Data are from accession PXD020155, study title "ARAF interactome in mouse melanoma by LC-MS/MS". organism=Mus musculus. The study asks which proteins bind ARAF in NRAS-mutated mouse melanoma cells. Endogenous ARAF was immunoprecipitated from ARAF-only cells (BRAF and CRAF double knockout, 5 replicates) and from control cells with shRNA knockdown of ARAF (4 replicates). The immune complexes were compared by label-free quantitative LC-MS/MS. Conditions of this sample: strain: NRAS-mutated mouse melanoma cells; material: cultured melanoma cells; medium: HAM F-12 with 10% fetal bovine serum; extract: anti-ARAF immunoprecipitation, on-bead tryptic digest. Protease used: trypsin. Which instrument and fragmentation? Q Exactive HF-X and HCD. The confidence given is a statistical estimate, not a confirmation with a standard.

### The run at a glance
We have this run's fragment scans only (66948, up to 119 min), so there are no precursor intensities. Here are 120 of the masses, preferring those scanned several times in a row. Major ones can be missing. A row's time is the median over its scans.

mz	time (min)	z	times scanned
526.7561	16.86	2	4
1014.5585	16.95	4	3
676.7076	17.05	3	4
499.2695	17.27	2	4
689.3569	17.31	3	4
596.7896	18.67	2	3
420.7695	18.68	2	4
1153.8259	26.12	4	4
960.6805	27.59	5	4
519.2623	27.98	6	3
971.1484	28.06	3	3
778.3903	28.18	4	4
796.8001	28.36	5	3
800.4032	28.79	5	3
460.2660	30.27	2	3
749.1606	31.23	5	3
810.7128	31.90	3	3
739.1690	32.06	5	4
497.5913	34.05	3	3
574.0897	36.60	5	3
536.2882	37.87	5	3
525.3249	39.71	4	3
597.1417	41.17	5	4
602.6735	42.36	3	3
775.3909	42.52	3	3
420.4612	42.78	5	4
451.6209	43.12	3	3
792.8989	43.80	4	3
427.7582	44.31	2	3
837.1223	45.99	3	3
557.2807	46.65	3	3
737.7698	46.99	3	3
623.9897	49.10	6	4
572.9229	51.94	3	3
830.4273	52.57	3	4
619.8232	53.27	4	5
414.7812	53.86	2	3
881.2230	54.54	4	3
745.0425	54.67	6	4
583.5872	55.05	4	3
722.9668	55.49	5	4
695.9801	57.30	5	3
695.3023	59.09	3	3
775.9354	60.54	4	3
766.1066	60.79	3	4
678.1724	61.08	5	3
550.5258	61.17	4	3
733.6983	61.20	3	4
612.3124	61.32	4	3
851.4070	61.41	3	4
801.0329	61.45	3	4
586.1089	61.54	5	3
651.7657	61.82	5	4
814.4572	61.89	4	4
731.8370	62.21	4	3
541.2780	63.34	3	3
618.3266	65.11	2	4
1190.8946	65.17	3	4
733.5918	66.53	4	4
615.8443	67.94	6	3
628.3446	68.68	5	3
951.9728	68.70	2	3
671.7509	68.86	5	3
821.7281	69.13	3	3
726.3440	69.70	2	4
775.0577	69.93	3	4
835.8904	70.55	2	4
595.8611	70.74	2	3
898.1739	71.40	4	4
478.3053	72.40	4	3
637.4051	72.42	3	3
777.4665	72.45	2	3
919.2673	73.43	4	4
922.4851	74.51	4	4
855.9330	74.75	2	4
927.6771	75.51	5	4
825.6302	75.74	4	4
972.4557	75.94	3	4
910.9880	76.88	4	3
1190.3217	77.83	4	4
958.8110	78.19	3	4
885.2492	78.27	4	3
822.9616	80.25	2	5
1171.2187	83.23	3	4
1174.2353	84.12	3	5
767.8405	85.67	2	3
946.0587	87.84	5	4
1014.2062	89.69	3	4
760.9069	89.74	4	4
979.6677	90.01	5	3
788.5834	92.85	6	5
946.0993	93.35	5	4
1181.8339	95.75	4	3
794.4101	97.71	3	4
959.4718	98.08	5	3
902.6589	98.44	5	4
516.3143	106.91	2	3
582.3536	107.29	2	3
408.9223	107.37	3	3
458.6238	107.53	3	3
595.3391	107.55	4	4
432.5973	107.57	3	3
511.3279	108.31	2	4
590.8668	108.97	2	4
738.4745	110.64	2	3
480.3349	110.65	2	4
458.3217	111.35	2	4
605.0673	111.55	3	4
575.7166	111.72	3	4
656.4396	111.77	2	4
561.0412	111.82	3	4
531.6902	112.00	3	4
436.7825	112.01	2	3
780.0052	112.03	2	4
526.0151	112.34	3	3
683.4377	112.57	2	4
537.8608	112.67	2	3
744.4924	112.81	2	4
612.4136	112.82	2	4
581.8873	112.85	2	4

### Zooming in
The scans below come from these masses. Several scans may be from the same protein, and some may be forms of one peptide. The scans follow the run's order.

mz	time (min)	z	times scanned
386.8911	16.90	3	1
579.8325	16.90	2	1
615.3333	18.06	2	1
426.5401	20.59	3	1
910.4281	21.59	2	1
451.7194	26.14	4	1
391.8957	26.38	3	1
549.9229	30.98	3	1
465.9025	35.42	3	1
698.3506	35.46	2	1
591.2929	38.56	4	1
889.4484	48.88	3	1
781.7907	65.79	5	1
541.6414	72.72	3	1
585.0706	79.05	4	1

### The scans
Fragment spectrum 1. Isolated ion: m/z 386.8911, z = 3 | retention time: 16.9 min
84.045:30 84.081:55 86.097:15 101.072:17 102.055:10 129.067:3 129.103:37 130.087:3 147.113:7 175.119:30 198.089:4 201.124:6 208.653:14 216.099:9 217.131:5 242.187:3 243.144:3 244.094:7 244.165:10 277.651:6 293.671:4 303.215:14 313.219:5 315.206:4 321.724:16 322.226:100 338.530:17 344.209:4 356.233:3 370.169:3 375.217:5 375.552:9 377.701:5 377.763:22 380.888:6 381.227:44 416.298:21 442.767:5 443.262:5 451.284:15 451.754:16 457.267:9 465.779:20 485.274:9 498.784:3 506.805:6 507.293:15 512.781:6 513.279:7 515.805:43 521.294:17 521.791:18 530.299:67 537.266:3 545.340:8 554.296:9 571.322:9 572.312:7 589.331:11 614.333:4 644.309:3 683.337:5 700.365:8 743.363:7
Top candidate: VERQTELKR
Chance of being right: 0.99
Source protein: Polyadenylate-binding protein 1 (Pabpc1, P29341)
Matched peaks:
530.299 y8(2+)
84.081 imm. K-NH3
84.045 imm. E-H2O
175.119 y1
416.298 y3
465.779 y7(2+)
521.791 y8-NH3(2+)
101.072 imm. Q
521.294 y8-H2O(2+)
86.097 imm. L/I
303.215 y2
208.653 y3(2+)
102.055 imm. E
457.267 y7-NH3(2+)
545.340 y4
513.279 b4
743.363 b6
201.124 a2
380.888 parent-H2O(3+)
614.333 b5

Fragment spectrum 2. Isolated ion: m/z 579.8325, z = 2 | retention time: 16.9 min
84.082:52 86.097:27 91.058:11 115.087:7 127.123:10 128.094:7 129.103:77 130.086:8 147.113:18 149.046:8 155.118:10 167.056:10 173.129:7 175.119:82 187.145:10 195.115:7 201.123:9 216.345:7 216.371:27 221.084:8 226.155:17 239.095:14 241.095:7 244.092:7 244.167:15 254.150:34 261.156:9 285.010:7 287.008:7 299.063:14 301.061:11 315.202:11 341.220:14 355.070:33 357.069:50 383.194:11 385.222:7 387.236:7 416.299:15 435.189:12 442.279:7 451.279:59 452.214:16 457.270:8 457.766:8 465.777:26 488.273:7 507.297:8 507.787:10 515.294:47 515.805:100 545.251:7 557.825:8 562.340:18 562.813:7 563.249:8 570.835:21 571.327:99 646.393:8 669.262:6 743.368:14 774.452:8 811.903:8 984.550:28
Same neutral mass as scan 1, at another charge and at about the same time. The peaks in common include scan 1's b6, y1, y3 and y7(2+).
Top candidate: VERQTELKR
Chance of being right: 0.99
Source protein: Polyadenylate-binding protein 1 (Pabpc1, P29341)
Matched peaks:
571.327 parent-NH3(2+)
175.119 y1
84.082 imm. K-NH3
984.550 b8
86.097 imm. L/I
465.777 y7(2+)
570.835 parent-H2O(2+)
416.299 y3
743.368 b6
201.123 a2
774.452 y6
457.270 y7-NH3(2+)
646.393 y5
385.222 b3

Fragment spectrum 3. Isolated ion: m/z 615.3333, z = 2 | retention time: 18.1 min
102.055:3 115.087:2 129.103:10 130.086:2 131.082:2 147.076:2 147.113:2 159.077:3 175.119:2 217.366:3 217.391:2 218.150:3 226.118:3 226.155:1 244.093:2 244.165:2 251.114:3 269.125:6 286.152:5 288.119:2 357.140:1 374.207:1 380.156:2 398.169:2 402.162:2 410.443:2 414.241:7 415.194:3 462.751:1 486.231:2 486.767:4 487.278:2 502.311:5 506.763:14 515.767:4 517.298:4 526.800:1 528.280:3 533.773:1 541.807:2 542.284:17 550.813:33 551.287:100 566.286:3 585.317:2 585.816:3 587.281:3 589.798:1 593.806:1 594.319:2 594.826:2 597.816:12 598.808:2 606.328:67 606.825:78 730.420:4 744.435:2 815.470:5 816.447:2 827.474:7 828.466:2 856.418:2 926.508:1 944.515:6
Top candidate: EREAELGARAK
Chance of being right: 0.99
Source protein: Polyadenylate-binding protein 1 (Pabpc1, P29341)
Matched peaks:
606.825 parent-NH3(2+)
606.328 parent-H2O(2+)
550.813 y10(2+)
542.284 b10(2+)
506.763 b9(2+)
129.103 y1-H2O
944.515 y9
269.125 b2-NH3
286.152 b2
815.470 y8
502.311 y5
415.194 b3
102.055 a1
218.150 y2
147.113 y1
541.807 y10-H2O(2+)
744.435 y7
486.231 b4
398.169 b3-NH3
856.418 b8
130.086 y1-NH3
533.773 b10-NH3(2+)
926.508 y9-H2O
Likely co-fragmented peptide: SAENPPSGSVRK (2+), giving b2 159.077, b3 288.119, b4 402.162, y7 730.420, y8 827.474

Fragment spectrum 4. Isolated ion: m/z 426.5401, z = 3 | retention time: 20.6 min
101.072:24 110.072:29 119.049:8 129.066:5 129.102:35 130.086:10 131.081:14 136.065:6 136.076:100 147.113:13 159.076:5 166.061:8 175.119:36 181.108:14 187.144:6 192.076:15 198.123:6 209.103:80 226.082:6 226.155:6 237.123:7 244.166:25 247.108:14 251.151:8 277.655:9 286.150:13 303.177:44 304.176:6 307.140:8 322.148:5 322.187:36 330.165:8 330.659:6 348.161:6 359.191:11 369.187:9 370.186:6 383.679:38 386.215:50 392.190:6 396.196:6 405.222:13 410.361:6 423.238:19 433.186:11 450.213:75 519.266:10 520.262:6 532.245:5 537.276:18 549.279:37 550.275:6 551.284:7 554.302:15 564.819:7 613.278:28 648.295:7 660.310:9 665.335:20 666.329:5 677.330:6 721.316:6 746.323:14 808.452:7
Top candidate: AHLTNQYM(+15.99)QR
Chance of being right: 0.99
Source protein: Polyadenylate-binding protein 1 (Pabpc1, P29341)
Matched peaks:
136.076 imm. Y
209.103 b2
450.213 y3
386.215 y3-CH4SO
303.177 y2
549.279 y4-CH4SO
322.187 b3
175.119 y1
110.072 imm. H
613.278 y4
101.072 imm. Q
665.335 b6
423.238 b4
537.276 b5
181.108 a2
405.222 b4-H2O
286.150 y2-NH3
433.186 y3-NH3
519.266 b5-H2O
307.140 y4(2+)
251.151 internal HL
304.176 b3-H2O

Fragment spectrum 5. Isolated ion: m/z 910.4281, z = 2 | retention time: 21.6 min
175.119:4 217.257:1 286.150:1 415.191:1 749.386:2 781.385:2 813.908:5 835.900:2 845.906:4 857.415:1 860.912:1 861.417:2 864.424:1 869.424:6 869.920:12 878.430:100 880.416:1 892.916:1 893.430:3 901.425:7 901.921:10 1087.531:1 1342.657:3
Top candidate: EERQAHLTNQYM(+15.99)QR
Chance of being right: 0.90
Source protein: Polyadenylate-binding protein 1 (Pabpc1, P29341)
Matched peaks:
878.430 parent-CH4SO(2+)
901.921 parent-NH3(2+)
901.425 parent-H2O(2+)
813.908 y13-CH4SO(2+)
845.906 y13(2+)
175.119 y1
749.386 y12-CH4SO(2+)
781.385 y12(2+)
415.191 b3
286.150 y2-NH3
864.424 b7

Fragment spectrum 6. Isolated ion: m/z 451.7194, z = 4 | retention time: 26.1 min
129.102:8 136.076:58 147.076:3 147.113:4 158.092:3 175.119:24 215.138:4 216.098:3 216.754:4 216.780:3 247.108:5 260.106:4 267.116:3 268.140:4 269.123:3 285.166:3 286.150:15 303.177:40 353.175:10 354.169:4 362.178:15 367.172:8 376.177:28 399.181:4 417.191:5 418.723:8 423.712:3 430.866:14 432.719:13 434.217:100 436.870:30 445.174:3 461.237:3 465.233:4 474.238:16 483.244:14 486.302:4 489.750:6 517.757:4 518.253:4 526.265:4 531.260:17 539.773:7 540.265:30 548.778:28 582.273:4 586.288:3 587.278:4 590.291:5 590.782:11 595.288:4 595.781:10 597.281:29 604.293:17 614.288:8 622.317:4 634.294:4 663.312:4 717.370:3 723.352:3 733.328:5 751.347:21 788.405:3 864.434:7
Top candidate: EERQAHLTNQYMQR
Chance of being right: 0.99
Source protein: Polyadenylate-binding protein 1 (Pabpc1, P29341)
Matched peaks:
434.217 y3
136.076 imm. Y
303.177 y2
540.265 b9(2+)
597.281 y4
376.177 b6(2+)
175.119 y1
751.347 b6
604.293 b10(2+)
531.260 b9-H2O(2+)
474.238 b8-H2O(2+)
286.150 y2-NH3
483.244 b8(2+)
432.719 b7(2+)
614.288 b5
367.172 b6-H2O(2+)
864.434 b7
417.191 y3-NH3
595.288 b10-H2O(2+)
260.106 internal MQ
215.138 internal LT
587.278 y9-NH3(2+)
518.253 y8-H2O(2+)
216.098 internal TN
423.712 b7-H2O(2+)
285.166 y2-H2O
158.092 y1-NH3
723.352 a6

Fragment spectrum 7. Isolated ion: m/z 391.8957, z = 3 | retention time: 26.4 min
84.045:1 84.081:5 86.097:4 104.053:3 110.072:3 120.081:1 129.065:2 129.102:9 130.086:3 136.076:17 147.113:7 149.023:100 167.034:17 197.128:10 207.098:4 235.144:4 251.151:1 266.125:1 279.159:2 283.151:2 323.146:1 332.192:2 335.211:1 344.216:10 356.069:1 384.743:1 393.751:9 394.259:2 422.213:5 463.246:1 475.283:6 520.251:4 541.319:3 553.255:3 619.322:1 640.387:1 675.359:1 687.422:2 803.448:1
Top candidate: (-17.03)-QIYVGRAQKK
Chance of being right: 0.90
Source protein: Polyadenylate-binding protein 1 (Pabpc1, P29341)
Matched peaks:
136.076 imm. Y
197.128 a2
344.216 y6(2+)
129.102 y1-H2O
393.751 y7(2+)
147.113 y1
475.283 y8(2+)
84.081 imm. K-NH3
86.097 imm. L/I
130.086 y1-NH3
687.422 y6
84.045 a1

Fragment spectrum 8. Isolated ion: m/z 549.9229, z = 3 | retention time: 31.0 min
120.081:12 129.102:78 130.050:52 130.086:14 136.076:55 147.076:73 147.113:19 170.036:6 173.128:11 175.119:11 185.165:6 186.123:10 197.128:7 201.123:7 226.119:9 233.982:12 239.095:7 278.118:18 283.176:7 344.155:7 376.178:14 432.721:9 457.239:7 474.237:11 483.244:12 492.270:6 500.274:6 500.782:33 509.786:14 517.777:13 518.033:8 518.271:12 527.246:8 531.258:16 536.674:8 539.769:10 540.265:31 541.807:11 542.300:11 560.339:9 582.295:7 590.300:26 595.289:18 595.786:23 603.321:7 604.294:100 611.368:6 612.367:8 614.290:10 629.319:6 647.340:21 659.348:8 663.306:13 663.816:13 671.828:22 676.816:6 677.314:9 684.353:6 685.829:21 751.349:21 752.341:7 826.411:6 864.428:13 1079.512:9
Relative to scan 6, the neutral mass is about 156.10 Da lighter. Shared peaks include that scan's b5, b6, b6(2+), b7, b7(2+), b8(2+), b9(2+) and b10(2+). Shifted by that mass: scan 6's y2 to 147.076 (y1 here), y3 to 278.118 (y2 here).
Top candidate: EERQAHLTNQYMQ
Chance of being right: 0.99
Source protein: Polyadenylate-binding protein 1 (Pabpc1, P29341)
Matched peaks:
604.294 b10(2+)
147.076 y1
136.076 imm. Y
130.050 y1-NH3
540.265 b9(2+)
595.786 b10-NH3(2+)
751.349 b6
685.829 b11(2+)
278.118 y2
595.289 b10-H2O(2+)
531.258 b9-H2O(2+)
376.178 b6(2+)
864.428 b7
483.244 b8(2+)
474.237 b8-H2O(2+)
614.290 b5
432.721 b7(2+)
677.314 b11-NH3(2+)
344.155 internal TNQ
457.239 internal LTNQ
676.816 b11-H2O(2+)

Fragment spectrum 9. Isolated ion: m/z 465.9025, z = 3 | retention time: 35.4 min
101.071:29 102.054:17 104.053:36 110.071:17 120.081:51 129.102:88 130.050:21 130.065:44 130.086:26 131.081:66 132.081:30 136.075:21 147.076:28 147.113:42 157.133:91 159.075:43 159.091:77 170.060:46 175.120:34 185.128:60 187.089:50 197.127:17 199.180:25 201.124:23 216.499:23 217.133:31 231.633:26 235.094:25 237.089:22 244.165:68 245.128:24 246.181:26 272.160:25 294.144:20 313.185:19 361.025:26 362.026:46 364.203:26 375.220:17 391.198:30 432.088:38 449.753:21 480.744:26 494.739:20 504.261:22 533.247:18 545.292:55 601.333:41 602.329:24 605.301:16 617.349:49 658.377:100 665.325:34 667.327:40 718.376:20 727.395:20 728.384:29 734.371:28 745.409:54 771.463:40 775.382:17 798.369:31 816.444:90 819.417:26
Top candidate: WTAQGARPHPFQ
Chance of being right: 0.60
Source protein: Polyadenylate-binding protein 1 (Pabpc1, P29341), if the peptide is right
Matched peaks:
159.091 imm. W
120.081 imm. F
391.198 y3
101.071 imm. Q
147.076 y1
130.050 y1-NH3
494.739 b9-NH3(2+)
294.144 y2
110.071 imm. H
605.301 y11(2+)

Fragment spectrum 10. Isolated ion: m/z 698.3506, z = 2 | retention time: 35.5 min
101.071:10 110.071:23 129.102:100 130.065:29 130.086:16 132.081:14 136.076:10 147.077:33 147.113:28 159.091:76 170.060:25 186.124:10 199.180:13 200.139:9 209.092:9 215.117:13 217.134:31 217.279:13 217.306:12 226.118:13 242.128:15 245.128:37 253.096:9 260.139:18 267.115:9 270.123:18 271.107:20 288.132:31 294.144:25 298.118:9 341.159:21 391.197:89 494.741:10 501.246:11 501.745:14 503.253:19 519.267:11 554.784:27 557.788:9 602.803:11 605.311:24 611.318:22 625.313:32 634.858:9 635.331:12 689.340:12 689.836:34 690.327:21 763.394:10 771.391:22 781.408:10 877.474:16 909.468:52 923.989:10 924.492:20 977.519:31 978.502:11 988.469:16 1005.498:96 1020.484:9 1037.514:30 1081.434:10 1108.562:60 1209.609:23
Top candidate: WTAQGARPHPFQ
Chance of being right: 0.99
Source protein: Polyadenylate-binding protein 1 (Pabpc1, P29341)
Matched peaks:
1005.498 b9
391.197 y3
159.091 imm. W
1108.562 y10
909.468 y8
245.128 internal PF
689.836 parent-NH3(2+)
147.077 y1
625.313 y5
288.132 b2
217.134 internal PF-CO
554.784 y10(2+)
294.144 y2
605.311 y11(2+)
110.071 imm. H
1209.609 y11
771.391 b7
341.159 b3-H2O
503.253 b9(2+)
270.123 b2-H2O
260.139 a2
988.469 b9-NH3
689.340 parent-H2O(2+)
519.267 y9(2+)
494.741 b9-NH3(2+)
101.071 imm. Q
781.408 y6

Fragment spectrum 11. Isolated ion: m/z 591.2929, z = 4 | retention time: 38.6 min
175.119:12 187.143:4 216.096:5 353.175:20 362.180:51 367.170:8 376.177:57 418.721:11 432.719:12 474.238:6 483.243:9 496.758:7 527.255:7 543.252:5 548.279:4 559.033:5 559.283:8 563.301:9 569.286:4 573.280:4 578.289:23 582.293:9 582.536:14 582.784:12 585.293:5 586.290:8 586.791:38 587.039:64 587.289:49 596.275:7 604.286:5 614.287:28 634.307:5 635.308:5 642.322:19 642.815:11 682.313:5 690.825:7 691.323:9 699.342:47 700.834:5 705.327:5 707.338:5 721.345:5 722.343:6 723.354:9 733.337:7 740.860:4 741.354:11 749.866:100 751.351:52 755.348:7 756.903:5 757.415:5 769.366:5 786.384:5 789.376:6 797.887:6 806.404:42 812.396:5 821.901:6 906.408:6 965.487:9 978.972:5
Compared with scan 6, the neutral mass is about 558.29 Da heavier. Recurring here: scan 6's b5, b6, b6(2+), b7(2+), b8(2+), b10(2+) and y1.
Top candidate: EERQAHLTNQYMQR(+14.02)MASVR
Chance of being right: 0.85
Source protein: Polyadenylate-binding protein 1 (Pabpc1, P29341)
Matched peaks:
749.866 y12(2+)
587.039 parent-NH3(4+)
376.177 b6(2+)
751.351 b6
587.289 parent-NH3(4+) M+1
699.342 y11(2+)
806.404 y13(2+)
586.791 parent-H2O(4+)
614.287 b5
578.289 y9(2+)
642.322 y10(2+)
432.719 b7(2+)
175.119 y1
741.354 y12-NH3(2+)
691.323 y11-NH3(2+) M+1
965.487 b8
483.243 b8(2+)
563.301 y5
723.354 a6
559.283 y18(4+) M+1
586.290 a5
367.170 b6-H2O(2+)
733.337 b6-H2O
596.275 b5-H2O
496.758 y8(2+)
690.825 y11-NH3(2+)
797.887 y13-NH3(2+)
474.238 b8-H2O(2+)
216.096 internal TN
604.286 b10(2+)
543.252 b4
559.033 y18(4+)
569.286 y9-H2O(2+)
740.860 y12-H2O(2+)

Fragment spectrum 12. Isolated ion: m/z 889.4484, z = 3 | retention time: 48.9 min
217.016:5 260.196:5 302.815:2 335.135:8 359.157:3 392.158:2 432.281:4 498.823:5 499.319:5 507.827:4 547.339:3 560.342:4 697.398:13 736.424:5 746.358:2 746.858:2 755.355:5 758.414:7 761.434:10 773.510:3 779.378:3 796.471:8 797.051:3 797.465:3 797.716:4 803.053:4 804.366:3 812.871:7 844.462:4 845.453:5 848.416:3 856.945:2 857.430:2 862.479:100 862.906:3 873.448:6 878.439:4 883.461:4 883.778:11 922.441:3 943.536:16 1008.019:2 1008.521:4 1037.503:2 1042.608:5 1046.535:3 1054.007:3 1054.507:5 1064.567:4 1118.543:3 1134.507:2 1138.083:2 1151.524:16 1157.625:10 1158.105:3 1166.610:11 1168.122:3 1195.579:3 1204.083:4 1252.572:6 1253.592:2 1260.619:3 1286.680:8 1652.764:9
Top candidate: NGYGFINRNDTKEDVFVHQTAIK
Chance of being right: 0.99
Source protein: Y-box-binding protein 1 (Ybx1, P62960) (or a close relative)
Matched peaks:
943.536 y8
1151.524 b10
697.398 y6
1166.610 y20(2+)
883.778 parent-NH3(3+)
1157.625 y10
1286.680 y11
335.135 b3
796.471 y7
812.871 b14(2+)
758.414 y13(2+)
1252.572 b11
1042.608 y9
755.355 b13(2+)
1054.507 b18(2+) M+1
260.196 y2
883.461 parent-H2O(3+)
1204.083 b21(2+)
1008.521 y17(2+) M+1
432.281 y4
1064.567 y18(2+)
560.342 y5
1158.105 y20-NH3(2+)
1054.007 b18(2+)
922.441 b8
1195.579 b21-NH3(2+)
1260.619 b22(2+)
804.366 b14-NH3(2+)
1138.083 y19(2+)
1008.019 y17(2+)
746.858 b13-NH3(2+)
746.358 b13-H2O(2+)
392.158 b4
1134.507 b10-NH3

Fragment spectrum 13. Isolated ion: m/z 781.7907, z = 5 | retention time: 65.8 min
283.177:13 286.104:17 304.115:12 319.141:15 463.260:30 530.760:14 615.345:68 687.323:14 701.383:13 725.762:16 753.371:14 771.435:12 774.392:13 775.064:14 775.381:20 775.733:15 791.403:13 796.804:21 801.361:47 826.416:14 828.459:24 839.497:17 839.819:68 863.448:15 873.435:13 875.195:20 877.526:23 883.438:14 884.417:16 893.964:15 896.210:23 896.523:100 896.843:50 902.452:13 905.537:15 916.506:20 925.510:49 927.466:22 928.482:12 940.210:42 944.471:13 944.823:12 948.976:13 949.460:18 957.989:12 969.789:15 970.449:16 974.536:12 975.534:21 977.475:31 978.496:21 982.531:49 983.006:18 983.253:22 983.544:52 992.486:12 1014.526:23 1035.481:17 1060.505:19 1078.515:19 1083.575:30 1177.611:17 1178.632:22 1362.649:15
Top candidate: YLRSVGDGETVEFDVVEGEKGAEAANVTGPGGVPVQGSK
Chance of being right: 0.60
Source protein: Y-box-binding protein 1 (Ybx1, P62960), if the peptide is right
Matched peaks:
615.345 y6
982.531 y11
925.510 y10
977.475 b9
463.260 y10(2+)
1083.575 y12
828.459 y9
1078.515 b10
1060.505 b10-H2O
530.760 b10-H2O(2+)
791.403 b7
771.435 y8

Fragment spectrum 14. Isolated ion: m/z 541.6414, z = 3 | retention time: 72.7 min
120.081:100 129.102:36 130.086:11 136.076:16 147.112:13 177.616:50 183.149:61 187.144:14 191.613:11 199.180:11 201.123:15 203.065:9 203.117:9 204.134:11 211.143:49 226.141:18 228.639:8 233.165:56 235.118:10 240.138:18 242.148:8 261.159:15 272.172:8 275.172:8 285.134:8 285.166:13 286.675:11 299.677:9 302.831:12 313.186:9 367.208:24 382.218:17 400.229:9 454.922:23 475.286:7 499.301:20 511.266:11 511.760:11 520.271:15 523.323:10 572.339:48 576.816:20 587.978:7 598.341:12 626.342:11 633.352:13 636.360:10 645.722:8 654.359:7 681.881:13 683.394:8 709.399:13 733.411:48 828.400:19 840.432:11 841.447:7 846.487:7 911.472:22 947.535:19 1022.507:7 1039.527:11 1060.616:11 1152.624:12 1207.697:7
Top candidate: LFPLIQAMHPSLAGK
Chance of being right: 0.99
Source protein: Polyadenylate-binding protein 1 (Pabpc1, P29341)
Matched peaks:
120.081 imm. F
233.165 a2
572.339 y6
129.102 y1-H2O
454.922 y13(3+)
911.472 y9
576.816 y11(2+)
261.159 b2
520.271 y10(2+)
681.881 y13(2+)
709.399 y7
147.112 y1
633.352 y12(2+)
1152.624 y11
840.432 y8
1039.527 y10
204.134 y2
286.675 y6(2+)
130.086 y1-NH3
511.760 y10-NH3(2+)
511.266 y10-H2O(2+)
523.323 internal PLIQA
313.186 internal IQA
275.172 y3
242.148 internal LAG
1022.507 y10-NH3
475.286 y5
654.359 internal PLIQAM

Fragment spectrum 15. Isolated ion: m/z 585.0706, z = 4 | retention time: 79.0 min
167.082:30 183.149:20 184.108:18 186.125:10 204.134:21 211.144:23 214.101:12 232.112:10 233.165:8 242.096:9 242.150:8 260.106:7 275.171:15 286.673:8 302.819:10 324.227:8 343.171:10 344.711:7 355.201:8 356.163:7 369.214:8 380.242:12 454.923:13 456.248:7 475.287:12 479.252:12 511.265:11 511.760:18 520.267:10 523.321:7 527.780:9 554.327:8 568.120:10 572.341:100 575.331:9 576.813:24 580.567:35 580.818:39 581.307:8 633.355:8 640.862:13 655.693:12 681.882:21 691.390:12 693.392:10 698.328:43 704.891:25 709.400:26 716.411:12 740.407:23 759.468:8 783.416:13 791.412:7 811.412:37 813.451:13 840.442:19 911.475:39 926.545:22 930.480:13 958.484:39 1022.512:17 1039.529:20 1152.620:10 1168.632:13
Against scan 14, the neutral mass is about 714.35 Da heavier. The peaks in common include that scan's y9, y10, y10(2+), y11, y11(2+), y12(2+), y13(2+) and y13(3+).
Top candidate: QMLGERLFPLIQAMHPSLAGK
Chance of being right: 0.99
Source protein: Polyadenylate-binding protein 1 (Pabpc1, P29341)
Matched peaks:
572.341 y6
698.328 b6-NH3
911.475 y9
958.484 b8-NH3
580.818 parent-NH3(4+)
811.412 b7-NH3
580.567 parent-H2O(4+)
709.400 y7
704.891 b12-H2O(2+)
576.813 y11(2+)
211.144 internal PL
740.407 b13-H2O(2+)
681.882 y13(2+)
204.134 y2
1039.529 y10
183.149 internal PL-CO
840.442 y8
511.760 y10-NH3(2+)
1022.512 y10-NH3
275.171 y3
454.923 y13(3+)
640.862 b11-H2O(2+)
691.390 y7-H2O
475.287 y5
479.252 b8-H2O(2+)
655.693 y18(3+)
511.265 y10-H2O(2+)
520.267 y10(2+)
186.125 y2-H2O
232.112 a2
1152.620 y11
693.392 y19(3+)
343.171 internal GER
527.780 b9-H2O(2+)
242.096 b2-H2O
355.201 y7(2+)
286.673 y6(2+)
633.355 y12(2+)
369.214 internal PSLA
554.327 y6-H2O
324.227 internal PLI
242.150 internal IQ
356.163 b3-NH3
523.321 internal PLIQA
260.106 b2

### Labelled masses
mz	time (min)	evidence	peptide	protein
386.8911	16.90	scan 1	VERQTELKR	Pabpc1
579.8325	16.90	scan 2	VERQTELKR	Pabpc1
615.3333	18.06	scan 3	EREAELGARAK	Pabpc1
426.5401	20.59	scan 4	AHLTNQYM(+15.99)QR	Pabpc1
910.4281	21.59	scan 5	EERQAHLTNQYM(+15.99)QR	Pabpc1
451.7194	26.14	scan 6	EERQAHLTNQYMQR	Pabpc1
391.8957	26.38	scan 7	(-17.03)-QIYVGRAQKK	Pabpc1
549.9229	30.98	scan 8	EERQAHLTNQYMQ	Pabpc1
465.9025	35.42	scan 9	WTAQGARPHPFQ (uncertain)	Pabpc1, if the peptide is right
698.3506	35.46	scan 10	WTAQGARPHPFQ	Pabpc1
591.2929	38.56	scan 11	EERQAHLTNQYMQR(+14.02)MASVR	Pabpc1
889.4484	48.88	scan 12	NGYGFINRNDTKEDVFVHQTAIK	Ybx1 (or a close relative)
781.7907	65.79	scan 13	YLRSVGDGETVEFDVVEGEKGAEAANVTGPGGVPVQGSK (uncertain)	Ybx1, if the peptide is right
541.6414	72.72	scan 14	LFPLIQAMHPSLAGK	Pabpc1
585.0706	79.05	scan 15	QMLGERLFPLIQAMHPSLAGK	Pabpc1

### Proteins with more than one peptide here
- Scans 1, 2, 3, 4, 5, 6, 7, 8, 10, 11, 14 and 15: 10 peptides of Polyadenylate-binding protein 1 (Pabpc1, P29341). These scans cover residues 178-188, 260-278, 372-390, 437-448 and 560-580 of its 636 residues. Scan 9 may belong here too.